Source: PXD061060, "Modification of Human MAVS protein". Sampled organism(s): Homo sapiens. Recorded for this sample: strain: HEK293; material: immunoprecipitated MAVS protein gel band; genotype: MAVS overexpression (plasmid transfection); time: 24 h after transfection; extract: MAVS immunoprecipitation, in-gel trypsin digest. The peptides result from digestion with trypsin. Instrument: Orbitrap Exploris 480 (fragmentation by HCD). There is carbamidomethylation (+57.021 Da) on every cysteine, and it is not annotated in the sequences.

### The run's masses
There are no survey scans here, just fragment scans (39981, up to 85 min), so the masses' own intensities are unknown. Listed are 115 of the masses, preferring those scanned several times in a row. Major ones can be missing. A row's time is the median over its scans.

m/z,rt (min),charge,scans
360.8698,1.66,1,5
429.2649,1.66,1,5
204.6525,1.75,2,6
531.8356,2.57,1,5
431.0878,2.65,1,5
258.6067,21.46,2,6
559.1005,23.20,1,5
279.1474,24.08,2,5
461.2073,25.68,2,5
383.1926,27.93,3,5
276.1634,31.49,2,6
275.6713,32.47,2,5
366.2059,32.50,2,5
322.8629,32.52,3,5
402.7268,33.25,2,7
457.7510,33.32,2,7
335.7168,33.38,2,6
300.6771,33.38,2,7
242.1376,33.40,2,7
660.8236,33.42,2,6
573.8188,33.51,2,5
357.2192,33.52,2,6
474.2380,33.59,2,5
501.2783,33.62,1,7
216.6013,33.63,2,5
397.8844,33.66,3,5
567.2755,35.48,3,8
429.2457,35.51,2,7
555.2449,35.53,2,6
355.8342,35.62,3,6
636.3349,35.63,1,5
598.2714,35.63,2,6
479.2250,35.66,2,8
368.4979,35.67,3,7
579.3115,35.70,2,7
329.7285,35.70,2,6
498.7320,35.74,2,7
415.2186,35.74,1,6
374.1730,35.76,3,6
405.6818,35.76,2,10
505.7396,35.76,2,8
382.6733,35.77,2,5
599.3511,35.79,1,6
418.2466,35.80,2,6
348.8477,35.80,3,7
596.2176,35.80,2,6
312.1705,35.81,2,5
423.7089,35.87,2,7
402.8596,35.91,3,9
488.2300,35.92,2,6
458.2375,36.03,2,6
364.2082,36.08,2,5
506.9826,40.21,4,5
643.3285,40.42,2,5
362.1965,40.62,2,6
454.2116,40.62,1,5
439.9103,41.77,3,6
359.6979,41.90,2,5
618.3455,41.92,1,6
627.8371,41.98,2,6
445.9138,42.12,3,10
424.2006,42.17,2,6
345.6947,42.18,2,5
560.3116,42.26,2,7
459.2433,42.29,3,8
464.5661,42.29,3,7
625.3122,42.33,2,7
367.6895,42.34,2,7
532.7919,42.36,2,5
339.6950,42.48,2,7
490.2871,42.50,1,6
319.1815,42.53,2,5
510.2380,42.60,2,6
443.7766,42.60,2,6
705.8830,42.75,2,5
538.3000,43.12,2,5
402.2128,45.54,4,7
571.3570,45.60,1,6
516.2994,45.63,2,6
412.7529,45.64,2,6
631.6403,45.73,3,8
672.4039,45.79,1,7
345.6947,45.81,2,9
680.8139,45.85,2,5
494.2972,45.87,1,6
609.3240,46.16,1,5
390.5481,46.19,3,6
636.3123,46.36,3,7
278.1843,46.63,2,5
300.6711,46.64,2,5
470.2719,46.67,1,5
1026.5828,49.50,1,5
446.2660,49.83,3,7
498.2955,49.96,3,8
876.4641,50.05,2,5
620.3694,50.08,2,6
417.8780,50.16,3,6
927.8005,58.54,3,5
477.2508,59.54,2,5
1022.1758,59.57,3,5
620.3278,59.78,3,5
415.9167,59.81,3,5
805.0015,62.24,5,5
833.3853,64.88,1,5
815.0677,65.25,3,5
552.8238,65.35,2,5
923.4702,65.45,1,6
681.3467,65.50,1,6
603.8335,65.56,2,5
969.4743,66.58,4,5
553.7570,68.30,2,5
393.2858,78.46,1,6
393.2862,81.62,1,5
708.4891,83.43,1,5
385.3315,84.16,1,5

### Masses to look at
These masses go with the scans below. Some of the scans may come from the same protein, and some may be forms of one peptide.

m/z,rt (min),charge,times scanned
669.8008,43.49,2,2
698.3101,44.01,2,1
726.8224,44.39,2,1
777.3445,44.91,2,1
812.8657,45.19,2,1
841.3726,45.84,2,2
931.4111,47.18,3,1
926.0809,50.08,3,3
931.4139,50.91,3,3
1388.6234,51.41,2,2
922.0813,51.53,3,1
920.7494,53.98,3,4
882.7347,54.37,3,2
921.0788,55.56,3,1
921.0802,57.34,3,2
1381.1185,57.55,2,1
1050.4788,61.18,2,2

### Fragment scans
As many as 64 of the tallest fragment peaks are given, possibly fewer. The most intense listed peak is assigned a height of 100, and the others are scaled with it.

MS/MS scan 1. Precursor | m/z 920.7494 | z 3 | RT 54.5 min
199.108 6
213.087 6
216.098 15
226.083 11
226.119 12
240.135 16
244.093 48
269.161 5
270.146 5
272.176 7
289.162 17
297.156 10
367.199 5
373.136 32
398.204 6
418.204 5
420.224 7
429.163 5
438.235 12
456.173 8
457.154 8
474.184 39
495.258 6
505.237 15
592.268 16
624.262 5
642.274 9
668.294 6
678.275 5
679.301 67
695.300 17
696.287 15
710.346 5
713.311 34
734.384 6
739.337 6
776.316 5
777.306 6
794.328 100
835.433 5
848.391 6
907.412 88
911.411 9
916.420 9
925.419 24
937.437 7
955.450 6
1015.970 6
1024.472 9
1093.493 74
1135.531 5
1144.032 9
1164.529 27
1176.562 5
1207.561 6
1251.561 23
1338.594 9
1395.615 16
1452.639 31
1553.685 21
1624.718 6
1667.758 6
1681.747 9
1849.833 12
Identified fragments: 289.162 -> y2 | 418.204 -> y3 | 505.237 -> y4 | 592.268 -> y5 | 679.301 -> y6 | 794.328 -> y7 | 907.412 -> y8 | 1093.493 -> y9 | 1164.529 -> y10 | 1251.561 -> y11 | 1338.594 -> y12 | 1395.615 -> y13 | 1452.639 -> y14 | 1553.685 -> y15 | 1624.718 -> y16 | 1681.747 -> y17 | 1849.833 -> y19 | 925.419 -> y19 2+ | 1024.472 -> y21 2+ | 1144.032 -> y24 2+ | 244.093 -> b2 | 373.136 -> b3 | 474.184 -> b4 | 642.274 -> b6 | 713.311 -> b7 | 911.411 -> b9 | 1207.561 -> b13 | 1667.758 -> b19 | 776.316 -> y7-H2O | 777.306 -> y7-NH3 | 916.420 -> y19-H2O 2+ | 1135.531 -> y24-NH3 2+ | 226.083 -> b2-H2O | 456.173 -> b4-H2O | 457.154 -> b4-NH3 | 624.262 -> b6-H2O | 695.300 -> b7-H2O | 696.287 -> b7-NH3 | 216.098 -> a2 | 199.108 -> internal TP | 226.119 -> internal PAG | 240.135 -> internal PAA | 270.146 -> internal TPA | 297.156 -> internal PAGA | 367.199 -> internal APTP | 398.204 -> internal PAGAT | 438.235 -> internal PAAPT | 495.258 -> internal PTPAGA
Candidate: NEETPAAPTPAGATGGSSAWLDSSSENR - almost certain, 99%
From: Mitochondrial antiviral-signaling protein (MAVS, Q7Z434)

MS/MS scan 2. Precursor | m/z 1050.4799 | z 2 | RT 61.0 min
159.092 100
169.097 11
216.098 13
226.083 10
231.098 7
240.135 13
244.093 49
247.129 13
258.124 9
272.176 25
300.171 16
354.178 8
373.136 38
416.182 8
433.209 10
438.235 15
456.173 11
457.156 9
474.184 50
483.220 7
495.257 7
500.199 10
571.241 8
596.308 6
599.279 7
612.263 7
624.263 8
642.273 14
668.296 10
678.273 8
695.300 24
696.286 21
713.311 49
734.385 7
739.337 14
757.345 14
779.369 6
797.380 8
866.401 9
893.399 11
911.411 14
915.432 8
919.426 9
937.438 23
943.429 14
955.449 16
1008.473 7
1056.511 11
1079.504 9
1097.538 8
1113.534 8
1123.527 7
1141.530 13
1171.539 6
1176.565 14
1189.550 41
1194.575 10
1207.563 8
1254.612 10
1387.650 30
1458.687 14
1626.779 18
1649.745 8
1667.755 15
Compared with scan 1, the neutral mass is about 660.28 Da lighter. Recurring here: that scan's b2, b3, b4, b6, b7, b9, b13 and b19. Moved by the same mass: scan 1's y8 to 247.129 (y2 here), y9 to 433.209 (y3 here), y15 to 893.399 (y9 here), y19 to 1189.550 (y13 here).
Identified fragments: 247.129 -> y2 | 433.209 -> y3 | 893.399 -> y9 | 1189.550 -> y13 | 1387.650 -> y15 | 1458.687 -> y16 | 1626.779 -> y18 | 244.093 -> b2 | 373.136 -> b3 | 474.184 -> b4 | 571.241 -> b5 | 642.273 -> b6 | 713.311 -> b7 | 911.411 -> b9 | 1008.473 -> b10 | 1079.504 -> b11 | 1207.563 -> b13 | 1667.755 -> b19 | 1171.539 -> y13-H2O | 226.083 -> b2-H2O | 456.173 -> b4-H2O | 457.156 -> b4-NH3 | 624.263 -> b6-H2O | 695.300 -> b7-H2O | 696.286 -> b7-NH3 | 1649.745 -> b19-H2O | 216.098 -> a2 | 169.097 -> internal PA | 231.098 -> internal ET | 240.135 -> internal PAA | 258.124 -> internal AW | 272.176 -> internal WL-CO | 300.171 -> internal WL | 438.235 -> internal PAAPT | 495.257 -> internal PTPAGA | 159.092 -> imm W
Candidate: NEETPAAPTPAGATGGSSAWLD - almost certain, 99%
From: Mitochondrial antiviral-signaling protein (MAVS, Q7Z434)

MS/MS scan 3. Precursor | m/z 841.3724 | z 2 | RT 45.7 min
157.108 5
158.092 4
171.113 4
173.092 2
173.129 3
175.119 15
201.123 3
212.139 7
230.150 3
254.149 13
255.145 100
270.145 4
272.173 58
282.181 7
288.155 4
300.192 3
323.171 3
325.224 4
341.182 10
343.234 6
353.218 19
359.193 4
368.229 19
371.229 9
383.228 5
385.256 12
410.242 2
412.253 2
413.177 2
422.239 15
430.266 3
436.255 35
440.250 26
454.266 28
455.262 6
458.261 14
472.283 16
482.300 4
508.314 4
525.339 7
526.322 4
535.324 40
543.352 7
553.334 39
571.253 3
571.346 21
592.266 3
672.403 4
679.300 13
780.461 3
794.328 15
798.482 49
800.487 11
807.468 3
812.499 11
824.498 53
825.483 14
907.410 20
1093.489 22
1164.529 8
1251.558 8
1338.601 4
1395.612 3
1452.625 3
Compared with scan 1, the neutral mass is about 1078.50 Da lighter. Shared peaks include scan 1's y7, y8, y9, y10, y11, y12, y13 and y14.
Identified fragments: 175.119 -> y1 | 592.266 -> y5 | 679.300 -> y6 | 794.328 -> y7 | 907.410 -> y8 | 1093.489 -> y9 | 1164.529 -> y10 | 1251.558 -> y11 | 1338.601 -> y12 | 1395.612 -> y13 | 1452.625 -> y14 | 157.108 -> y1-H2O | 158.092 -> y1-NH3 | 413.177 -> b6-H2O
Candidate: GATGGSSAWLDSSSENR - highly likely, 90%
From: Mitochondrial antiviral-signaling protein (MAVS, Q7Z434)

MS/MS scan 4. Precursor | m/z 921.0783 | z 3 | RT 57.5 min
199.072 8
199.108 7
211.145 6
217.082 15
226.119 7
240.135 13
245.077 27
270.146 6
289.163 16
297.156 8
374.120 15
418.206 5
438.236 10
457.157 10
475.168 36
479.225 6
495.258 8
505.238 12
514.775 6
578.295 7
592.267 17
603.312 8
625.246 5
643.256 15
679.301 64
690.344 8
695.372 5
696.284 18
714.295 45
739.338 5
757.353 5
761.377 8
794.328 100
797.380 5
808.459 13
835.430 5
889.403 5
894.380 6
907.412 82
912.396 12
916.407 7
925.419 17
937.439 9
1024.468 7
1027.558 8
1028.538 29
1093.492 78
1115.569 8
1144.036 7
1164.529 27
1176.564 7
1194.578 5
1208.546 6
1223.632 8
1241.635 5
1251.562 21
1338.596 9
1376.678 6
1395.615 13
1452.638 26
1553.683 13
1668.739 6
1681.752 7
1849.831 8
Against scan 1, the neutral mass is about 0.99 Da heavier. Shared peaks include scan 1's y13, y14, y15, y17, y19, y19 2+, y21 2+ and y24 2+. Moved by the same mass: that scan's b2 to 245.077, b3 to 374.120, b4 to 475.168, b6 to 643.256, b7 to 714.295.
Identified fragments: 289.163 -> y2 | 418.206 -> y3 | 505.238 -> y4 | 592.267 -> y5 | 679.301 -> y6 | 794.328 -> y7 | 907.412 -> y8 | 1093.492 -> y9 | 1164.529 -> y10 | 1251.562 -> y11 | 1338.596 -> y12 | 1395.615 -> y13 | 1452.638 -> y14 | 1553.683 -> y15 | 1681.752 -> y17 | 1849.831 -> y19 | 925.419 -> y19 2+ | 1024.468 -> y21 2+ | 1144.036 -> y24 2+ | 245.077 -> b2 | 374.120 -> b3 | 475.168 -> b4 | 643.256 -> b6 | 714.295 -> b7 | 912.396 -> b9 | 1208.546 -> b13 | 1668.739 -> b19 | 889.403 -> y8-H2O | 916.407 -> y19-H2O 2+ | 457.157 -> b4-H2O | 625.246 -> b6-H2O | 696.284 -> b7-H2O | 894.380 -> b9-H2O | 217.082 -> a2 | 199.108 -> internal TP | 226.119 -> internal PAG | 240.135 -> internal PAA | 270.146 -> internal TPA | 297.156 -> internal PAGA | 438.236 -> internal PAAPT | 495.258 -> internal PTPAGA
Candidate: N[Deamidated]EETPAAPTPAGATGGSSAWLDSSSENR - almost certain, 98%
From: Mitochondrial antiviral-signaling protein (MAVS, Q7Z434)

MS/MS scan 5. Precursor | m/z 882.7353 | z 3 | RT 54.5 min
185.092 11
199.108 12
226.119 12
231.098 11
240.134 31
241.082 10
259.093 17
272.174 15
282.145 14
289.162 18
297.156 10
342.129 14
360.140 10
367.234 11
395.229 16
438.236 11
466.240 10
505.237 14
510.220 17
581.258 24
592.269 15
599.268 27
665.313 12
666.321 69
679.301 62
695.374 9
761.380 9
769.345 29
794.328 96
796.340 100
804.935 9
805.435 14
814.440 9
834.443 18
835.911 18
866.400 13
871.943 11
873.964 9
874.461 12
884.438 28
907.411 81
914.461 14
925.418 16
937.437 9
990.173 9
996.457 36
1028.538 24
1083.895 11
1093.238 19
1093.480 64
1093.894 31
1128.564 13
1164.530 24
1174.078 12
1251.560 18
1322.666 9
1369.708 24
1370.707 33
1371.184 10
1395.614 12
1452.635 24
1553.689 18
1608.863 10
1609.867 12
Against scan 1, this peptide measures about 114.04 Da lighter. Recurring here: that scan's y5, y6, y7, y8, y10, y11, y14 and y19 2+. Moved by the same mass: scan 1's b3 to 259.093 (b2 here), b4 to 360.140 (b3 here), b7 to 599.268 (b6 here).
Identified fragments: 289.162 -> y2 | 505.237 -> y4 | 592.269 -> y5 | 679.301 -> y6 | 794.328 -> y7 | 907.411 -> y8 | 1164.530 -> y10 | 1251.560 -> y11 | 1452.635 -> y14 | 925.418 -> y19 2+ | 259.093 -> b2 | 360.140 -> b3 | 599.268 -> b6 | 241.082 -> b2-H2O | 342.129 -> b3-H2O | 510.220 -> b5-H2O | 581.258 -> b6-H2O | 231.098 -> a2 | 199.108 -> internal TP | 226.119 -> internal PAG | 240.134 -> internal PAA | 297.156 -> internal PAGA | 438.236 -> internal PAAPT
Candidate: EETPAAPTPAGATGGSSAWLDSSSENR - almost certain, 99%
From: Mitochondrial antiviral-signaling protein (MAVS, Q7Z434)

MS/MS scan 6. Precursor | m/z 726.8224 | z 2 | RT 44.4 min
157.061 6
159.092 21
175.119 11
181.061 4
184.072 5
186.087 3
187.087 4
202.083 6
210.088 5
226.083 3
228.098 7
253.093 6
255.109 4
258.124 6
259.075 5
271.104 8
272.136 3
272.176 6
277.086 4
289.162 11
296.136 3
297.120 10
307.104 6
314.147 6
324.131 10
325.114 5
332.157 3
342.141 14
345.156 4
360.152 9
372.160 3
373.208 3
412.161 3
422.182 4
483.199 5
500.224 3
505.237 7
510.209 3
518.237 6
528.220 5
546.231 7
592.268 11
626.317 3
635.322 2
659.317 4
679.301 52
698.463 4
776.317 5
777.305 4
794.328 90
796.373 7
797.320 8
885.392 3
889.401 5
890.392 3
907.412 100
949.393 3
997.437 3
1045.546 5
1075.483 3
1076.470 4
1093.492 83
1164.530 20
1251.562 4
Against scan 3, this peptide measures about 229.10 Da lighter. Shared peaks include scan 3's y1, y5, y6, y7, y8, y9, y10 and y11.
Identified fragments: 175.119 -> y1 | 289.162 -> y2 | 505.237 -> y4 | 592.268 -> y5 | 679.301 -> y6 | 794.328 -> y7 | 907.412 -> y8 | 1093.492 -> y9 | 1164.530 -> y10 | 1251.562 -> y11 | 202.083 -> b3 | 360.152 -> b5 | 546.231 -> b6 | 659.317 -> b7 | 272.136 -> y2-NH3 | 776.317 -> y7-H2O | 777.305 -> y7-NH3 | 889.401 -> y8-H2O | 890.392 -> y8-NH3 | 1075.483 -> y9-H2O | 1076.470 -> y9-NH3 | 184.072 -> b3-H2O | 271.104 -> b4-H2O | 342.141 -> b5-H2O | 528.220 -> b6-H2O | 332.157 -> a5 | 518.237 -> a6 | 258.124 -> internal AW | 345.156 -> internal SAW | 159.092 -> imm W
Candidate: GGSSAWLDSSSENR - almost certain, 99%
From: Mitochondrial antiviral-signaling protein (MAVS, Q7Z434)

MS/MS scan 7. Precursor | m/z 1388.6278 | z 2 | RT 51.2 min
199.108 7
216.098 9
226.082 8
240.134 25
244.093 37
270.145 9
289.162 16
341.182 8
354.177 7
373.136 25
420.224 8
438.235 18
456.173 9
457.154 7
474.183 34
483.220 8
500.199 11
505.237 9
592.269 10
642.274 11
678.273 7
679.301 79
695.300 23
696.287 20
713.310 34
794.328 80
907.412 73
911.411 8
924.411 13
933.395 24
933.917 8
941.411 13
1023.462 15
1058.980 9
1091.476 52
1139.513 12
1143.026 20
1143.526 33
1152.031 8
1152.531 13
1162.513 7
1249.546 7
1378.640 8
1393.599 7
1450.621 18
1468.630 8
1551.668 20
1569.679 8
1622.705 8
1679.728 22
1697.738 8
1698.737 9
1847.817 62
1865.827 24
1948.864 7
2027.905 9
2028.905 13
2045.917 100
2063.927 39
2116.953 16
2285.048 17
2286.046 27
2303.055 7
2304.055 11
Identified fragments: 289.162 -> y2 | 505.237 -> y4 | 592.269 -> y5 | 679.301 -> y6 | 794.328 -> y7 | 907.412 -> y8 | 1468.630 -> y14 | 1569.679 -> y15 | 1697.738 -> y17 | 1865.827 -> y19 | 2063.927 -> y21 | 2303.055 -> y24 | 1152.031 -> y24 2+ | 244.093 -> b2 | 373.136 -> b3 | 474.183 -> b4 | 642.274 -> b6 | 713.310 -> b7 | 911.411 -> b9 | 1091.476 -> y9-H2O | 1162.513 -> y10-H2O | 1249.546 -> y11-H2O | 1393.599 -> y13-H2O | 1450.621 -> y14-H2O | 1551.668 -> y15-H2O | 1622.705 -> y16-H2O | 1679.728 -> y17-H2O | 1847.817 -> y19-H2O | 924.411 -> y19-H2O 2+ | 1948.864 -> y20-H2O | 2045.917 -> y21-H2O | 1023.462 -> y21-H2O 2+ | 2116.953 -> y22-H2O | 1058.980 -> y22-H2O 2+ | 2285.048 -> y24-H2O | 2286.046 -> y24-NH3 | 1143.026 -> y24-H2O 2+ | 1143.526 -> y24-NH3 2+ | 226.082 -> b2-H2O | 456.173 -> b4-H2O | 457.154 -> b4-NH3 | 695.300 -> b7-H2O | 696.287 -> b7-NH3 | 216.098 -> a2 | 199.108 -> internal TP | 240.134 -> internal PAA | 270.145 -> internal TPA | 341.182 -> internal TPAA | 438.235 -> internal PAAPT | 1152.531 -> y24 2+ isotope | 1698.737 -> y17 isotope | 2304.055 -> y24 isotope
Candidate: NEETPAAPTPAGATGGSSAW[Oxidation]LDSSSENR - about even, 40%
From: Mitochondrial antiviral-signaling protein (MAVS, Q7Z434), if the peptide is right

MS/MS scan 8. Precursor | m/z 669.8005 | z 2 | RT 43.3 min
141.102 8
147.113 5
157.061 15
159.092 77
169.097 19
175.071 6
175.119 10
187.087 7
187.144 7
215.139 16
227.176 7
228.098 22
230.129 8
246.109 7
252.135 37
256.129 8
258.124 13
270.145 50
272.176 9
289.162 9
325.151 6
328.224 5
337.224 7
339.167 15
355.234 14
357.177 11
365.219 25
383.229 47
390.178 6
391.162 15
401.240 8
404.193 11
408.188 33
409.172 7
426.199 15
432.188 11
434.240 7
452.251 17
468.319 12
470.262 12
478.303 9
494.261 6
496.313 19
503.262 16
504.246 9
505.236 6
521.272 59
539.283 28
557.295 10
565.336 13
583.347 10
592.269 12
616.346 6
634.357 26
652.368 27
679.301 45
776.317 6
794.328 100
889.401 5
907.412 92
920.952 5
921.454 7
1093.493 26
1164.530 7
Against scan 6, this peptide measures about 114.04 Da lighter. The peaks in common include that scan's y2, y4, y5, y6, y7, y8, y9 and y10. Shifted by that mass: scan 6's b5 to 246.109 (b3 here), b6 to 432.188 (b4 here).
Identified fragments: 175.119 -> y1 | 289.162 -> y2 | 505.236 -> y4 | 592.269 -> y5 | 679.301 -> y6 | 794.328 -> y7 | 907.412 -> y8 | 1093.493 -> y9 | 1164.530 -> y10 | 175.071 -> b2 | 246.109 -> b3 | 432.188 -> b4 | 776.317 -> y7-H2O | 889.401 -> y8-H2O | 157.061 -> b2-H2O | 228.098 -> b3-H2O | 404.193 -> a4 | 159.092 -> imm W
Candidate: SSAWLDSSSENR - almost certain, 99%
From: Mitochondrial antiviral-signaling protein (MAVS, Q7Z434)

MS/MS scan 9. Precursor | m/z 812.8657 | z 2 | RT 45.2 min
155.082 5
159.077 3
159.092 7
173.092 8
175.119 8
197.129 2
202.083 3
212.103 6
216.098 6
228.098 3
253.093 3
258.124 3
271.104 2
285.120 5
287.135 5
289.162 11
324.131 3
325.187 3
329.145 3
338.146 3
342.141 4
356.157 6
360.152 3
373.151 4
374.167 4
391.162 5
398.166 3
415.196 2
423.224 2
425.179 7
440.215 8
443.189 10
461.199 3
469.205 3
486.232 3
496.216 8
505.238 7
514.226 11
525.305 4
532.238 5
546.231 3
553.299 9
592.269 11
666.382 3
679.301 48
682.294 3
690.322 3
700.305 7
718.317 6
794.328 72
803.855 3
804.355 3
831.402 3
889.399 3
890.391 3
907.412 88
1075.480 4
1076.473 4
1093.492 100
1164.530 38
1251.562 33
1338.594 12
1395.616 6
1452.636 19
Relative to scan 3, this peptide measures about 57.01 Da lighter. Shared peaks include scan 3's y7, y8, y9, y10, y11, y12, y13 and y14.
Identified fragments: 175.119 -> y1 | 289.162 -> y2 | 505.238 -> y4 | 592.269 -> y5 | 679.301 -> y6 | 794.328 -> y7 | 907.412 -> y8 | 1093.492 -> y9 | 1164.530 -> y10 | 1251.562 -> y11 | 1338.594 -> y12 | 1395.616 -> y13 | 1452.636 -> y14 | 173.092 -> b2 | 287.135 -> b4 | 374.167 -> b5 | 461.199 -> b6 | 532.238 -> b7 | 718.317 -> b8 | 831.402 -> b9 | 889.399 -> y8-H2O | 890.391 -> y8-NH3 | 1075.480 -> y9-H2O | 1076.473 -> y9-NH3 | 155.082 -> b2-H2O | 212.103 -> b3-H2O | 356.157 -> b5-H2O | 443.189 -> b6-H2O | 514.226 -> b7-H2O | 700.305 -> b8-H2O | 690.322 -> a8 | 803.855 -> parent-H2O 2+ | 804.355 -> parent-NH3 2+ | 159.077 -> internal TG | 202.083 -> internal GGS | 216.098 -> internal TGG | 258.124 -> internal AW | 415.196 -> internal WLD | 486.232 -> internal AWLD | 159.092 -> imm W
Candidate: ATGGSSAWLDSSSENR - almost certain, 99%
From: Mitochondrial antiviral-signaling protein (MAVS, Q7Z434)

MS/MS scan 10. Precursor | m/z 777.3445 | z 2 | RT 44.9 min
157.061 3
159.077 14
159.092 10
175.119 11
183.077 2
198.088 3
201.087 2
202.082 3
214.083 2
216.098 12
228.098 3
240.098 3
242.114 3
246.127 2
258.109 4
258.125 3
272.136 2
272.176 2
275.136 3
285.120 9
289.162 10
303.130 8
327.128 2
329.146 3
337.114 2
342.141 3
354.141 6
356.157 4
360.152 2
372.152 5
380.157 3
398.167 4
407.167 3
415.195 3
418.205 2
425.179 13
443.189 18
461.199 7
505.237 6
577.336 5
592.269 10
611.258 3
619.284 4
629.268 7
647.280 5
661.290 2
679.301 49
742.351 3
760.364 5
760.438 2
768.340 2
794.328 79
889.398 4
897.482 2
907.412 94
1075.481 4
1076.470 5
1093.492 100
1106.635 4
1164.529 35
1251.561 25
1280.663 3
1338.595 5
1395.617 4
Relative to scan 9, this peptide measures about 71.04 Da lighter. The peaks in common include scan 9's y6, y7, y8, y9, y10, y11, y12 and y13. Moved by the same mass: that scan's b4 to 216.098 (b3 here), b5 to 303.130 (b4 here), b7 to 461.199 (b6 here), b8 to 647.280 (b7 here), b9 to 760.364 (b8 here).
Identified fragments: 175.119 -> y1 | 289.162 -> y2 | 418.205 -> y3 | 505.237 -> y4 | 592.269 -> y5 | 679.301 -> y6 | 794.328 -> y7 | 907.412 -> y8 | 1093.492 -> y9 | 1164.529 -> y10 | 1251.561 -> y11 | 1338.595 -> y12 | 1395.617 -> y13 | 159.077 -> b2 | 216.098 -> b3 | 303.130 -> b4 | 461.199 -> b6 | 647.280 -> b7 | 760.364 -> b8 | 272.136 -> y2-NH3 | 661.290 -> y6-H2O | 889.398 -> y8-H2O | 1075.481 -> y9-H2O | 1076.470 -> y9-NH3 | 198.088 -> b3-H2O | 285.120 -> b4-H2O | 372.152 -> b5-H2O | 443.189 -> b6-H2O | 629.268 -> b7-H2O | 742.351 -> b8-H2O | 275.136 -> a4 | 619.284 -> a7 | 768.340 -> parent-H2O 2+ | 202.082 -> internal GGS | 258.125 -> internal AW | 415.195 -> internal WLD | 159.092 -> imm W
Candidate: TGGSSAWLDSSSENR - almost certain, 99%
From: Mitochondrial antiviral-signaling protein (MAVS, Q7Z434)

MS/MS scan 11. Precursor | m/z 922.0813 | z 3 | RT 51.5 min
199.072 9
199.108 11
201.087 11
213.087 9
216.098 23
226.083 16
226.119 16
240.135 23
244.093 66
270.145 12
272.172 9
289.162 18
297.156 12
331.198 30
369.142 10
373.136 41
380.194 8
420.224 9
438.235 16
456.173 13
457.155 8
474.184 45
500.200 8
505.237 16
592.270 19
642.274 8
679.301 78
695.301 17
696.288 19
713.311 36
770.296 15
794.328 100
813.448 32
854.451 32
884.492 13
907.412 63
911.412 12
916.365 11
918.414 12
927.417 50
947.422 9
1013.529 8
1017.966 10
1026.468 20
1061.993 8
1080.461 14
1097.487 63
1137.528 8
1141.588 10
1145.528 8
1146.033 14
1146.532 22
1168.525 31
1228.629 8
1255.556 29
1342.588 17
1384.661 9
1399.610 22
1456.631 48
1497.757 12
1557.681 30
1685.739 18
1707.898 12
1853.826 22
Against scan 1, the neutral mass is about 4.00 Da heavier. The peaks in common include that scan's b7, b9, y2, y4, y5, y6, y7 and y8. Shifted by that mass: scan 1's y9 to 1097.487, y10 to 1168.525, y11 to 1255.556, y12 to 1342.588, y13 to 1399.610.
Identified fragments: 289.162 -> y2 | 505.237 -> y4 | 592.270 -> y5 | 679.301 -> y6 | 794.328 -> y7 | 907.412 -> y8 | 1097.487 -> y9 | 1168.525 -> y10 | 1255.556 -> y11 | 1342.588 -> y12 | 1399.610 -> y13 | 1456.631 -> y14 | 1557.681 -> y15 | 1685.739 -> y17 | 1853.826 -> y19 | 927.417 -> y19 2+ | 1026.468 -> y21 2+ | 1061.993 -> y22 2+ | 1146.033 -> y24 2+ | 244.093 -> b2 | 373.136 -> b3 | 474.184 -> b4 | 642.274 -> b6 | 713.311 -> b7 | 911.412 -> b9 | 1080.461 -> y9-NH3 | 918.414 -> y19-H2O 2+ | 1137.528 -> y24-NH3 2+ | 226.083 -> b2-H2O | 456.173 -> b4-H2O | 457.155 -> b4-NH3 | 695.301 -> b7-H2O | 696.288 -> b7-NH3 | 216.098 -> a2 | 199.108 -> internal TP | 226.119 -> internal PAG | 240.135 -> internal PAA | 270.145 -> internal TPA | 297.156 -> internal PAGA | 438.235 -> internal PAAPT | 1146.532 -> y24 2+ isotope
Candidate: NEETPAAPTPAGATGGSSAW[Trp->Kynurenin]LDSSSENR - highly likely, 90%
From: Mitochondrial antiviral-signaling protein (MAVS, Q7Z434)

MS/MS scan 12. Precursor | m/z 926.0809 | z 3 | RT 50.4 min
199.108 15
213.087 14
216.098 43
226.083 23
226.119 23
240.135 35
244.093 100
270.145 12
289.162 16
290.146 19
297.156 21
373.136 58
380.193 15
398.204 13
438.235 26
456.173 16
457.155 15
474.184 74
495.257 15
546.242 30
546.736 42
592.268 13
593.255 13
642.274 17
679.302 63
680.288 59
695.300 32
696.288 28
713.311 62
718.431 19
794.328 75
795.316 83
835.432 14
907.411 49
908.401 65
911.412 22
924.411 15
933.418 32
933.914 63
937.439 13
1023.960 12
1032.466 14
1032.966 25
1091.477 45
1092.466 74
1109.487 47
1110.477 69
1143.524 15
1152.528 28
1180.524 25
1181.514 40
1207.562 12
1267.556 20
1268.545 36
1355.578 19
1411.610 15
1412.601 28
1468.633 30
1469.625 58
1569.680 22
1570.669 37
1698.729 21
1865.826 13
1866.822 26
Compared with scan 1, the neutral mass is about 15.99 Da heavier. Shared peaks include scan 1's b7, b9, b13, y2, y5, y6, y7 and y8. Shifted by that mass: scan 1's y9 to 1109.487, y10 to 1180.524, y11 to 1267.556, y13 to 1411.610, y14 to 1468.633.
Identified fragments: 289.162 -> y2 | 592.268 -> y5 | 679.302 -> y6 | 794.328 -> y7 | 907.411 -> y8 | 1109.487 -> y9 | 1180.524 -> y10 | 1267.556 -> y11 | 1411.610 -> y13 | 1468.633 -> y14 | 1569.680 -> y15 | 1865.826 -> y19 | 933.418 -> y19 2+ | 1032.466 -> y21 2+ | 244.093 -> b2 | 373.136 -> b3 | 474.184 -> b4 | 642.274 -> b6 | 713.311 -> b7 | 911.412 -> b9 | 1207.562 -> b13 | 1091.477 -> y9-H2O | 1092.466 -> y9-NH3 | 546.242 -> y9-H2O 2+ | 546.736 -> y9-NH3 2+ | 924.411 -> y19-H2O 2+ | 1023.960 -> y21-NH3 2+ | 1143.524 -> y24-NH3 2+ | 226.083 -> b2-H2O | 456.173 -> b4-H2O | 457.155 -> b4-NH3 | 695.300 -> b7-H2O | 696.288 -> b7-NH3 | 216.098 -> a2 | 199.108 -> internal TP | 226.119 -> internal PAG | 240.135 -> internal PAA | 270.145 -> internal TPA | 297.156 -> internal PAGA | 398.204 -> internal PAGAT | 438.235 -> internal PAAPT | 495.257 -> internal PTPAGA | 933.914 -> y19 2+ isotope | 1032.966 -> y21 2+ isotope | 1866.822 -> y19 isotope
Candidate: NEETPAAPTPAGATGGSSAW[Oxidation]LDSSSENR - highly likely, 90%
From: Mitochondrial antiviral-signaling protein (MAVS, Q7Z434)

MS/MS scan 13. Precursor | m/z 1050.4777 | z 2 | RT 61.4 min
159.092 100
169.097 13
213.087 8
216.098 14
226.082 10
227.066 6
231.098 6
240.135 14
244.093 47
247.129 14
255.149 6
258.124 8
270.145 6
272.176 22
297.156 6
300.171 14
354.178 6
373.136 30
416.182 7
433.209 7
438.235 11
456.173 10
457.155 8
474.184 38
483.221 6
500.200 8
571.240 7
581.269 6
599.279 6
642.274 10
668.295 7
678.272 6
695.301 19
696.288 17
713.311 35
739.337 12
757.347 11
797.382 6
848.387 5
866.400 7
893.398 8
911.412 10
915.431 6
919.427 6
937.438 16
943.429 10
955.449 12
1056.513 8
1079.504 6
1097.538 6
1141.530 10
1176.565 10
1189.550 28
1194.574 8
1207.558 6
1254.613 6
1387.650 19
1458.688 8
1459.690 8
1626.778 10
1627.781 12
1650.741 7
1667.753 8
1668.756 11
Same precursor as scan 2 and at about the same time. Shared peaks include that scan's b19, y2, y3, y9, y13, y15, y16 and y18.
Identified fragments: 247.129 -> y2 | 433.209 -> y3 | 893.398 -> y9 | 1189.550 -> y13 | 1387.650 -> y15 | 1458.688 -> y16 | 1626.778 -> y18 | 244.093 -> b2 | 373.136 -> b3 | 474.184 -> b4 | 571.240 -> b5 | 642.274 -> b6 | 713.311 -> b7 | 911.412 -> b9 | 1079.504 -> b11 | 1207.558 -> b13 | 1667.753 -> b19 | 226.082 -> b2-H2O | 227.066 -> b2-NH3 | 456.173 -> b4-H2O | 457.155 -> b4-NH3 | 695.301 -> b7-H2O | 696.288 -> b7-NH3 | 216.098 -> a2 | 169.097 -> internal PA | 213.087 -> internal ET-H2O | 231.098 -> internal ET | 240.135 -> internal PAA | 258.124 -> internal AW | 270.145 -> internal TPA | 272.176 -> internal WL-CO | 297.156 -> internal PAGA | 300.171 -> internal WL | 438.235 -> internal PAAPT | 159.092 -> imm W | 1459.690 -> y16 isotope | 1627.781 -> y18 isotope | 1668.756 -> b19 isotope
Candidate: NEETPAAPTPAGATGGSSAWLD - almost certain, 99%
From: Mitochondrial antiviral-signaling protein (MAVS, Q7Z434)

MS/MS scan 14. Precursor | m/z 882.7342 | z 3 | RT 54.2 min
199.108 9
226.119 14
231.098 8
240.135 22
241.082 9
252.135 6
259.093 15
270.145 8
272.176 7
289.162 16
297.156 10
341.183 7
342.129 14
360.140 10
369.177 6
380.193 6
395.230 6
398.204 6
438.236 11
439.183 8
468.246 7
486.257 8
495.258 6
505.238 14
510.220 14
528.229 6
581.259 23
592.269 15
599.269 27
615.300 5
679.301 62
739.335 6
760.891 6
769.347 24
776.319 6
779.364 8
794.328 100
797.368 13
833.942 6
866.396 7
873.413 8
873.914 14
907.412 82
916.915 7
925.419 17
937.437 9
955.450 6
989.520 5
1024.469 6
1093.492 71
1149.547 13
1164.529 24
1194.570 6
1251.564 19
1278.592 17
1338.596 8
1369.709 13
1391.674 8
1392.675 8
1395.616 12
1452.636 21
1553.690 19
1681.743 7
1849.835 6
The same precursor as scan 5 and at about the same time. Recurring here: that scan's y4, y5, y6, y7, y8, y10, y14 and y19 2+.
Identified fragments: 289.162 -> y2 | 505.238 -> y4 | 592.269 -> y5 | 679.301 -> y6 | 794.328 -> y7 | 907.412 -> y8 | 1093.492 -> y9 | 1164.529 -> y10 | 1338.596 -> y12 | 1452.636 -> y14 | 1681.743 -> y17 | 1849.835 -> y19 | 925.419 -> y19 2+ | 1024.469 -> y21 2+ | 259.093 -> b2 | 360.140 -> b3 | 528.229 -> b5 | 599.269 -> b6 | 797.368 -> b8 | 1194.570 -> b13 | 776.319 -> y7-H2O | 916.915 -> y19-NH3 2+ | 241.082 -> b2-H2O | 342.129 -> b3-H2O | 439.183 -> b4-H2O | 510.220 -> b5-H2O | 581.259 -> b6-H2O | 779.364 -> b8-H2O | 231.098 -> a2 | 199.108 -> internal TP | 226.119 -> internal PAG | 240.135 -> internal PAA | 252.135 -> internal TPA-H2O | 270.145 -> internal TPA | 297.156 -> internal PAGA | 341.183 -> internal TPAA | 398.204 -> internal PAGAT | 438.236 -> internal PAAPT | 495.258 -> internal PTPAGA
Candidate: EETPAAPTPAGATGGSSAWLDSSSENR - almost certain, 99%
From: Mitochondrial antiviral-signaling protein (MAVS, Q7Z434)

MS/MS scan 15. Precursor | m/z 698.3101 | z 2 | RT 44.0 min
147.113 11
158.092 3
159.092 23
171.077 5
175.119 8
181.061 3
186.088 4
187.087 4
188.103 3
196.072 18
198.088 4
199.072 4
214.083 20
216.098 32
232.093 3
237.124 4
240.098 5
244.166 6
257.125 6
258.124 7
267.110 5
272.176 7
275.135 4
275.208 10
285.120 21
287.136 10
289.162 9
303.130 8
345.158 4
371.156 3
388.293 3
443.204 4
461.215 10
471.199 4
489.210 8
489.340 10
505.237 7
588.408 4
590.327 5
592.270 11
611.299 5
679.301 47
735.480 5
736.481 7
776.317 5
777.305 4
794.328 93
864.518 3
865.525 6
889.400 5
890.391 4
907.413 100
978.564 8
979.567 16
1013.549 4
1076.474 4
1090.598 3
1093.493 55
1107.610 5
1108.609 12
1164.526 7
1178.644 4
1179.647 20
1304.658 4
Compared with scan 8, the neutral mass is about 57.02 Da heavier. Shared peaks include scan 8's y2, y4, y5, y6, y7, y8, y9 and y10. Shifted by that mass: scan 8's b2 to 232.093 (b3 here), b3 to 303.130 (b4 here), b4 to 489.210 (b5 here).
Identified fragments: 175.119 -> y1 | 289.162 -> y2 | 505.237 -> y4 | 592.270 -> y5 | 679.301 -> y6 | 794.328 -> y7 | 907.413 -> y8 | 1093.493 -> y9 | 1164.526 -> y10 | 232.093 -> b3 | 303.130 -> b4 | 489.210 -> b5 | 158.092 -> y1-NH3 | 776.317 -> y7-H2O | 777.305 -> y7-NH3 | 889.400 -> y8-H2O | 890.391 -> y8-NH3 | 1076.474 -> y9-NH3 | 214.083 -> b3-H2O | 285.120 -> b4-H2O | 471.199 -> b5-H2O | 275.135 -> a4 | 461.215 -> a5 | 258.124 -> internal AW | 345.158 -> internal SAW | 159.092 -> imm W
Candidate: GSSAWLDSSSENR - almost certain, 99%
From: Mitochondrial antiviral-signaling protein (MAVS, Q7Z434)

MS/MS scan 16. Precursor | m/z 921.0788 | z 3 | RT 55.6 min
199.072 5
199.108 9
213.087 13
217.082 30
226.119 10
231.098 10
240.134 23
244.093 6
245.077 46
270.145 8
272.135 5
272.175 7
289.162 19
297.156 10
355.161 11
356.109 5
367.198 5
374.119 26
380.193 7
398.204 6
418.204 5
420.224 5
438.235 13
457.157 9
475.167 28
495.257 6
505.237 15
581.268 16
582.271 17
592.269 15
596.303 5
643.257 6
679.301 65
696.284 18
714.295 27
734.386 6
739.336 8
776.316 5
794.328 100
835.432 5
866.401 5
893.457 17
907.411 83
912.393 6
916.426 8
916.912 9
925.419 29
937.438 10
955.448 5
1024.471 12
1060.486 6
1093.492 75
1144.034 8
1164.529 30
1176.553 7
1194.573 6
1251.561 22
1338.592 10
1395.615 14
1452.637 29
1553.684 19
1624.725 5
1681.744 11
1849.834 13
The same precursor as scan 4, but 2 min earlier. Shared peaks include scan 4's y13, y14, y15, y17, y19, y19 2+, y21 2+ and y24 2+.
Identified fragments: 289.162 -> y2 | 418.204 -> y3 | 505.237 -> y4 | 592.269 -> y5 | 679.301 -> y6 | 794.328 -> y7 | 907.411 -> y8 | 1093.492 -> y9 | 1164.529 -> y10 | 1251.561 -> y11 | 1338.592 -> y12 | 1395.615 -> y13 | 1452.637 -> y14 | 1553.684 -> y15 | 1624.725 -> y16 | 1681.744 -> y17 | 1849.834 -> y19 | 925.419 -> y19 2+ | 1024.471 -> y21 2+ | 1144.034 -> y24 2+ | 245.077 -> b2 | 374.119 -> b3 | 475.167 -> b4 | 643.257 -> b6 | 714.295 -> b7 | 912.393 -> b9 | 272.135 -> y2-NH3 | 776.316 -> y7-H2O | 916.912 -> y19-NH3 2+ | 356.109 -> b3-H2O | 457.157 -> b4-H2O | 696.284 -> b7-H2O | 217.082 -> a2 | 199.108 -> internal TP | 213.087 -> internal ET-H2O | 226.119 -> internal PAG | 231.098 -> internal ET | 240.134 -> internal PAA | 244.093 -> internal EN | 270.145 -> internal TPA | 297.156 -> internal PAGA | 367.198 -> internal APTP | 398.204 -> internal PAGAT | 438.235 -> internal PAAPT | 495.257 -> internal PTPAGA
Candidate: N[Deamidated]EETPAAPTPAGATGGSSAWLDSSSENR - highly likely, 95%
From: Mitochondrial antiviral-signaling protein (MAVS, Q7Z434)

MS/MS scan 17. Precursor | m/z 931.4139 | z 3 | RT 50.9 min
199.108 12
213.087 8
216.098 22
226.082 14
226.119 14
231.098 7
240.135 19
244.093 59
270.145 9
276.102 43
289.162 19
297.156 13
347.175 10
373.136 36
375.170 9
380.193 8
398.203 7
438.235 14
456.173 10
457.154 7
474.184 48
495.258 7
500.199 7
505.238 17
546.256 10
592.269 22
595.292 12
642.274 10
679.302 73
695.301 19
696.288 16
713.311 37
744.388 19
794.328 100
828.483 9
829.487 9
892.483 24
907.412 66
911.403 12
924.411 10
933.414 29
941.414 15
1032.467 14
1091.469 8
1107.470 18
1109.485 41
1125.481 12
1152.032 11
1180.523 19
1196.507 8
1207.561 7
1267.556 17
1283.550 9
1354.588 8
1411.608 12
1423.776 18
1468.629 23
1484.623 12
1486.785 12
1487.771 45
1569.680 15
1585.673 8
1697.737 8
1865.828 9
Against scan 1, this peptide measures about 31.99 Da heavier. The peaks in common include scan 1's b9, b13, y2, y4, y5, y6, y7 and y8. Shifted by that mass, divided by the ion's charge: that scan's y9 to 1125.481, y11 to 1283.550, y14 to 1484.623, y15 to 1585.673, y19 2+ to 941.414.
Identified fragments: 289.162 -> y2 | 505.238 -> y4 | 592.269 -> y5 | 679.302 -> y6 | 794.328 -> y7 | 907.412 -> y8 | 1125.481 -> y9 | 1283.550 -> y11 | 1484.623 -> y14 | 1585.673 -> y15 | 941.414 -> y19 2+ | 244.093 -> b2 | 373.136 -> b3 | 474.184 -> b4 | 642.274 -> b6 | 713.311 -> b7 | 911.403 -> b9 | 1207.561 -> b13 | 1107.470 -> y9-H2O | 226.082 -> b2-H2O | 456.173 -> b4-H2O | 457.154 -> b4-NH3 | 695.301 -> b7-H2O | 696.288 -> b7-NH3 | 216.098 -> a2 | 199.108 -> internal TP | 213.087 -> internal ET-H2O | 226.119 -> internal PAG | 231.098 -> internal ET | 240.135 -> internal PAA | 270.145 -> internal TPA | 297.156 -> internal PAGA | 398.203 -> internal PAGAT | 438.235 -> internal PAAPT | 495.258 -> internal PTPAGA
Candidate: NEETPAAPTPAGATGGSSAW[Dioxidation]LDSSSENR - highly likely, 90%
From: Mitochondrial antiviral-signaling protein (MAVS, Q7Z434)

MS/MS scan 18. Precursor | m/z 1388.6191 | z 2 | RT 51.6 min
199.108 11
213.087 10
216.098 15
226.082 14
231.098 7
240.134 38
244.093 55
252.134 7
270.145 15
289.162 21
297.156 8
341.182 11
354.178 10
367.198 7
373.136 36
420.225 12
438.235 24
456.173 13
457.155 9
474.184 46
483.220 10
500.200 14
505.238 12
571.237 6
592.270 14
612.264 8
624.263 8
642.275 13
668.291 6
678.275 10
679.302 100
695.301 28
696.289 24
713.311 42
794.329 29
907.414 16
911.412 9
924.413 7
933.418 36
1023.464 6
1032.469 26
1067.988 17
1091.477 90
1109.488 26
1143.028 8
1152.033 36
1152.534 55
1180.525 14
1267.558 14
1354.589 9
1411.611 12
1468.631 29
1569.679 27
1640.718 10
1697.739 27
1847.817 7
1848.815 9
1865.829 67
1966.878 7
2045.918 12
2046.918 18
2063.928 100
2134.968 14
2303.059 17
The same neutral mass as scan 12, at another charge. Shared peaks include scan 12's y10, y11, y13, y14, y15, y19, y19 2+ and y21 2+.
Identified fragments: 289.162 -> y2 | 505.238 -> y4 | 592.270 -> y5 | 679.302 -> y6 | 794.329 -> y7 | 907.414 -> y8 | 1109.488 -> y9 | 1180.525 -> y10 | 1267.558 -> y11 | 1354.589 -> y12 | 1411.611 -> y13 | 1468.631 -> y14 | 1569.679 -> y15 | 1640.718 -> y16 | 1697.739 -> y17 | 1865.829 -> y19 | 933.418 -> y19 2+ | 1966.878 -> y20 | 2063.928 -> y21 | 1032.469 -> y21 2+ | 2134.968 -> y22 | 1067.988 -> y22 2+ | 2303.059 -> y24 | 1152.033 -> y24 2+ | 244.093 -> b2 | 373.136 -> b3 | 474.184 -> b4 | 571.237 -> b5 | 642.275 -> b6 | 713.311 -> b7 | 911.412 -> b9 | 1091.477 -> y9-H2O | 1847.817 -> y19-H2O | 1848.815 -> y19-NH3 | 924.413 -> y19-H2O 2+ | 2045.918 -> y21-H2O | 2046.918 -> y21-NH3 | 1023.464 -> y21-H2O 2+ | 1143.028 -> y24-H2O 2+ | 226.082 -> b2-H2O | 456.173 -> b4-H2O | 457.155 -> b4-NH3 | 624.263 -> b6-H2O | 695.301 -> b7-H2O | 696.289 -> b7-NH3 | 216.098 -> a2 | 199.108 -> internal TP | 213.087 -> internal ET-H2O | 231.098 -> internal ET | 240.134 -> internal PAA | 252.134 -> internal TPA-H2O | 270.145 -> internal TPA | 297.156 -> internal PAGA | 341.182 -> internal TPAA | 367.198 -> internal APTP | 438.235 -> internal PAAPT | 1152.534 -> y24 2+ isotope
Candidate: NEETPAAPTPAGATGGSSAW[Oxidation]LDSSSENR - highly likely, 90%
From: Mitochondrial antiviral-signaling protein (MAVS, Q7Z434)

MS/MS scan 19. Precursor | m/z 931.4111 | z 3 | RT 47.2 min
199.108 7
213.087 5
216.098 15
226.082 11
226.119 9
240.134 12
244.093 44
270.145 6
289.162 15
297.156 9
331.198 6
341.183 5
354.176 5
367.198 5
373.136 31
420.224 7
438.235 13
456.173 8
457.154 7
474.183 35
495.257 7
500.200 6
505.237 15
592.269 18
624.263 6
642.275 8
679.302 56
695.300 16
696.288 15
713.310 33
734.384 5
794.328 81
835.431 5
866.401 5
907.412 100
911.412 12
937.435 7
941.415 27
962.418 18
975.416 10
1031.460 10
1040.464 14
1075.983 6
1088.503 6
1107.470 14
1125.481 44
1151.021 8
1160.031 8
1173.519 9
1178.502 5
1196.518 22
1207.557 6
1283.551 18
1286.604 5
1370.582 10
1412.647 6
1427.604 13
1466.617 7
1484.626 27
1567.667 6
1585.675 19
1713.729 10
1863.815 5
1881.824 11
Same precursor as scan 17, but 4 min earlier. The peaks in common include scan 17's y6, y7, y8, y9, y11, y14, y15 and y19 2+.
Identified fragments: 289.162 -> y2 | 505.237 -> y4 | 592.269 -> y5 | 679.302 -> y6 | 794.328 -> y7 | 907.412 -> y8 | 1125.481 -> y9 | 1196.518 -> y10 | 1283.551 -> y11 | 1370.582 -> y12 | 1427.604 -> y13 | 1484.626 -> y14 | 1585.675 -> y15 | 1713.729 -> y17 | 1881.824 -> y19 | 941.415 -> y19 2+ | 1040.464 -> y21 2+ | 1075.983 -> y22 2+ | 1160.031 -> y24 2+ | 244.093 -> b2 | 373.136 -> b3 | 474.183 -> b4 | 642.275 -> b6 | 713.310 -> b7 | 911.412 -> b9 | 1207.557 -> b13 | 1107.470 -> y9-H2O | 1178.502 -> y10-H2O | 1466.617 -> y14-H2O | 1567.667 -> y15-H2O | 1863.815 -> y19-H2O | 1031.460 -> y21-H2O 2+ | 1151.021 -> y24-H2O 2+ | 226.082 -> b2-H2O | 456.173 -> b4-H2O | 457.154 -> b4-NH3 | 624.263 -> b6-H2O | 695.300 -> b7-H2O | 696.288 -> b7-NH3 | 216.098 -> a2 | 199.108 -> internal TP | 226.119 -> internal PAG | 240.134 -> internal PAA | 270.145 -> internal TPA | 297.156 -> internal PAGA | 341.183 -> internal TPAA | 367.198 -> internal APTP | 438.235 -> internal PAAPT | 495.257 -> internal PTPAGA
Candidate: NEETPAAPTPAGATGGSSAW[Dioxidation]LDSSSENR - highly likely, 90%
From: Mitochondrial antiviral-signaling protein (MAVS, Q7Z434)

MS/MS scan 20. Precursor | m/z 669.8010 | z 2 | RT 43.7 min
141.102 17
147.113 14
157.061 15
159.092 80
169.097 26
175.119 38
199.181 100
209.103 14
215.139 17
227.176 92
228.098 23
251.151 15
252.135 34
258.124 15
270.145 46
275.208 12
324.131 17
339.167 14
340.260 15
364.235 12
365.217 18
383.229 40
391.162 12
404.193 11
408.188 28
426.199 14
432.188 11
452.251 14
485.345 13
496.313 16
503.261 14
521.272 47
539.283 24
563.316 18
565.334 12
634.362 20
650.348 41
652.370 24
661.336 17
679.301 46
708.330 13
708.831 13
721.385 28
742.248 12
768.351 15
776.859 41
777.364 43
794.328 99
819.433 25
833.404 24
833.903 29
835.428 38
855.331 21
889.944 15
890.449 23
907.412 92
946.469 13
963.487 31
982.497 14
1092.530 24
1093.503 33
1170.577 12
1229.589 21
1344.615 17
The same precursor as scan 8 and at about the same time. Recurring here: that scan's b4, y1, y6, y7 and y8.
Identified fragments: 175.119 -> y1 | 679.301 -> y6 | 794.328 -> y7 | 907.412 -> y8 | 432.188 -> b4 | 157.061 -> b2-H2O | 228.098 -> b3-H2O | 404.193 -> a4 | 159.092 -> imm W
Candidate: SSAWLDSSSENR - highly likely, 90%
From: Mitochondrial antiviral-signaling protein (MAVS, Q7Z434)

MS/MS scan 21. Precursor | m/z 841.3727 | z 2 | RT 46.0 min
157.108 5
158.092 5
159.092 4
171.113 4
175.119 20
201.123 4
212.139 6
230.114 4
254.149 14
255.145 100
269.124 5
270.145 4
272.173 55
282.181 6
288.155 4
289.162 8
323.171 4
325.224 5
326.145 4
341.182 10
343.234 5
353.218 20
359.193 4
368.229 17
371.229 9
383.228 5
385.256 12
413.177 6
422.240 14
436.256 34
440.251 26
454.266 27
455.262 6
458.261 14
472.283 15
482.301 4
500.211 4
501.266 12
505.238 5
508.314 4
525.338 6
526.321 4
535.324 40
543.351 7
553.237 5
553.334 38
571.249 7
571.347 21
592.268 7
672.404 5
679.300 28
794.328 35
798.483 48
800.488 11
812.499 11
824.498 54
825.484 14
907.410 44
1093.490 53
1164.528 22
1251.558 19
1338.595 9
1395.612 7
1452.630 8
The same precursor as scan 3 and at about the same time. Shared peaks include that scan's y7, y8, y9, y10, y11, y12, y13 and y14.
Identified fragments: 175.119 -> y1 | 289.162 -> y2 | 505.238 -> y4 | 592.268 -> y5 | 679.300 -> y6 | 794.328 -> y7 | 907.410 -> y8 | 1093.490 -> y9 | 1164.528 -> y10 | 1251.558 -> y11 | 1338.595 -> y12 | 1395.612 -> y13 | 1452.630 -> y14 | 230.114 -> b3 | 157.108 -> y1-H2O | 158.092 -> y1-NH3 | 269.124 -> b4-H2O | 326.145 -> b5-H2O | 413.177 -> b6-H2O | 500.211 -> b7-H2O | 571.249 -> b8-H2O | 159.092 -> imm W
Candidate: GATGGSSAWLDSSSENR - almost certain, 99%
From: Mitochondrial antiviral-signaling protein (MAVS, Q7Z434)

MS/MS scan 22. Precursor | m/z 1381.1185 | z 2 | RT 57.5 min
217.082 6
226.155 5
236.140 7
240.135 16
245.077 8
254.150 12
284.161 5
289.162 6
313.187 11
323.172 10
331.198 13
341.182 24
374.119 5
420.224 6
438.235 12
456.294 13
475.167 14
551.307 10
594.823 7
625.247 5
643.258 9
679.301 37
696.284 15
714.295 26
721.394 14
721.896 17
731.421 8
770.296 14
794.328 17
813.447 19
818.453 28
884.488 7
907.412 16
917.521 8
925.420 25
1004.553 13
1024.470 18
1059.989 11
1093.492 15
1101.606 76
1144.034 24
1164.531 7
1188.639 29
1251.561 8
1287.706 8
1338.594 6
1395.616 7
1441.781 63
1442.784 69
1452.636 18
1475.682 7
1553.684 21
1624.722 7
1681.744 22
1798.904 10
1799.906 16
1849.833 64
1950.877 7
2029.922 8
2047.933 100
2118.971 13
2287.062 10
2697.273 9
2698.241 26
Same neutral mass as scan 16, at another charge, but 2 min later. Shared peaks include scan 16's y14, y15, y16, y17, y19, y19 2+, y21 2+ and y24 2+.
Identified fragments: 289.162 -> y2 | 679.301 -> y6 | 794.328 -> y7 | 907.412 -> y8 | 1093.492 -> y9 | 1164.531 -> y10 | 1251.561 -> y11 | 1338.594 -> y12 | 1395.616 -> y13 | 1452.636 -> y14 | 1553.684 -> y15 | 1624.722 -> y16 | 1681.744 -> y17 | 1849.833 -> y19 | 925.420 -> y19 2+ | 1950.877 -> y20 | 2047.933 -> y21 | 1024.470 -> y21 2+ | 2118.971 -> y22 | 1059.989 -> y22 2+ | 2287.062 -> y24 | 1144.034 -> y24 2+ | 245.077 -> b2 | 374.119 -> b3 | 475.167 -> b4 | 643.258 -> b6 | 714.295 -> b7 | 2029.922 -> y21-H2O | 625.247 -> b6-H2O | 696.284 -> b7-H2O | 217.082 -> a2 | 240.135 -> internal PAA | 341.182 -> internal TPAA | 438.235 -> internal PAAPT
Candidate: N[Deamidated]EETPAAPTPAGATGGSSAWLDSSSENR - almost certain, 98%
From: Mitochondrial antiviral-signaling protein (MAVS, Q7Z434)

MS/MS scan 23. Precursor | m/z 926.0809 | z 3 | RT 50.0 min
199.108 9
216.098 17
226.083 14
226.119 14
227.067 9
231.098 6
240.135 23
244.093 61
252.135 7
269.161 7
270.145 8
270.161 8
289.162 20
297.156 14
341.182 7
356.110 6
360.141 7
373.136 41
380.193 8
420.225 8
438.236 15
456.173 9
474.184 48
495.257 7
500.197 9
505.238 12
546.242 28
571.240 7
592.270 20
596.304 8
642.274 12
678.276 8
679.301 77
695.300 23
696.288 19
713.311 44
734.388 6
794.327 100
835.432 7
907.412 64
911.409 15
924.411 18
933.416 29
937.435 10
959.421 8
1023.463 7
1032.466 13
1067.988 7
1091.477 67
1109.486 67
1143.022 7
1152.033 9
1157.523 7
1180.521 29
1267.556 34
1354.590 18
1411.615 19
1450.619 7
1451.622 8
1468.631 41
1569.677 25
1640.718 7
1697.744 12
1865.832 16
The same precursor as scan 12 and at about the same time. Shared peaks include that scan's y10, y11, y13, y14, y15, y19, y19 2+ and y21 2+.
Identified fragments: 289.162 -> y2 | 505.238 -> y4 | 592.270 -> y5 | 679.301 -> y6 | 794.327 -> y7 | 907.412 -> y8 | 1109.486 -> y9 | 1180.521 -> y10 | 1267.556 -> y11 | 1354.590 -> y12 | 1411.615 -> y13 | 1468.631 -> y14 | 1569.677 -> y15 | 1640.718 -> y16 | 1697.744 -> y17 | 1865.832 -> y19 | 933.416 -> y19 2+ | 1032.466 -> y21 2+ | 1067.988 -> y22 2+ | 1152.033 -> y24 2+ | 244.093 -> b2 | 373.136 -> b3 | 474.184 -> b4 | 571.240 -> b5 | 642.274 -> b6 | 713.311 -> b7 | 911.409 -> b9 | 1091.477 -> y9-H2O | 546.242 -> y9-H2O 2+ | 1450.619 -> y14-H2O | 924.411 -> y19-H2O 2+ | 1023.463 -> y21-H2O 2+ | 1143.022 -> y24-H2O 2+ | 226.083 -> b2-H2O | 227.067 -> b2-NH3 | 356.110 -> b3-NH3 | 456.173 -> b4-H2O | 695.300 -> b7-H2O | 696.288 -> b7-NH3 | 216.098 -> a2 | 199.108 -> internal TP | 226.119 -> internal PAG | 231.098 -> internal ET | 240.135 -> internal PAA | 252.135 -> internal TPA-H2O | 270.145 -> internal TPA | 297.156 -> internal PAGA | 341.182 -> internal TPAA | 360.141 -> internal EET | 438.236 -> internal PAAPT | 495.257 -> internal PTPAGA | 1451.622 -> y14-H2O isotope
Candidate: NEETPAAPTPAGATGGSSAW[Oxidation]LDSSSENR - highly likely, 90%
From: Mitochondrial antiviral-signaling protein (MAVS, Q7Z434)

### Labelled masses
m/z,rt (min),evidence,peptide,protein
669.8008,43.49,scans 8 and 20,SSAWLDSSSENR,MAVS
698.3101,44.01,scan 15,GSSAWLDSSSENR,MAVS
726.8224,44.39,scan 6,GGSSAWLDSSSENR,MAVS
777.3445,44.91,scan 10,TGGSSAWLDSSSENR,MAVS
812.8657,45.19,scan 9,ATGGSSAWLDSSSENR,MAVS
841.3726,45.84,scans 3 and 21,GATGGSSAWLDSSSENR,MAVS
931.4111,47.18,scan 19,NEETPAAPTPAGATGGSSAW[Dioxidation]LDSSSENR,MAVS
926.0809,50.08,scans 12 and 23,NEETPAAPTPAGATGGSSAW[Oxidation]LDSSSENR,MAVS
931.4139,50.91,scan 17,NEETPAAPTPAGATGGSSAW[Dioxidation]LDSSSENR,MAVS
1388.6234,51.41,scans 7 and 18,NEETPAAPTPAGATGGSSAW[Oxidation]LDSSSENR,MAVS
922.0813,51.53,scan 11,NEETPAAPTPAGATGGSSAW[Trp->Kynurenin]LDSSSENR,MAVS
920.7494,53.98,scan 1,NEETPAAPTPAGATGGSSAWLDSSSENR,MAVS
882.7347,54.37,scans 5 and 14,EETPAAPTPAGATGGSSAWLDSSSENR,MAVS
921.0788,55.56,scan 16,N[Deamidated]EETPAAPTPAGATGGSSAWLDSSSENR,MAVS
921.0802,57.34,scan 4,N[Deamidated]EETPAAPTPAGATGGSSAWLDSSSENR,MAVS
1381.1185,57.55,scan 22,N[Deamidated]EETPAAPTPAGATGGSSAWLDSSSENR,MAVS
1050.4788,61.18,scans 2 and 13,NEETPAAPTPAGATGGSSAWLD,MAVS

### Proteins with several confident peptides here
- Scans 1, 2, 3, 4, 5, 6, 8, 9, 10, 11, 12, 13, 14, 15, 16, 17, 18, 19, 20, 21, 22 and 23: 9 peptides of Mitochondrial antiviral-signaling protein (MAVS, Q7Z434). These scans cover residues 385-412 of its 540 residues. Scan 7 may belong here too.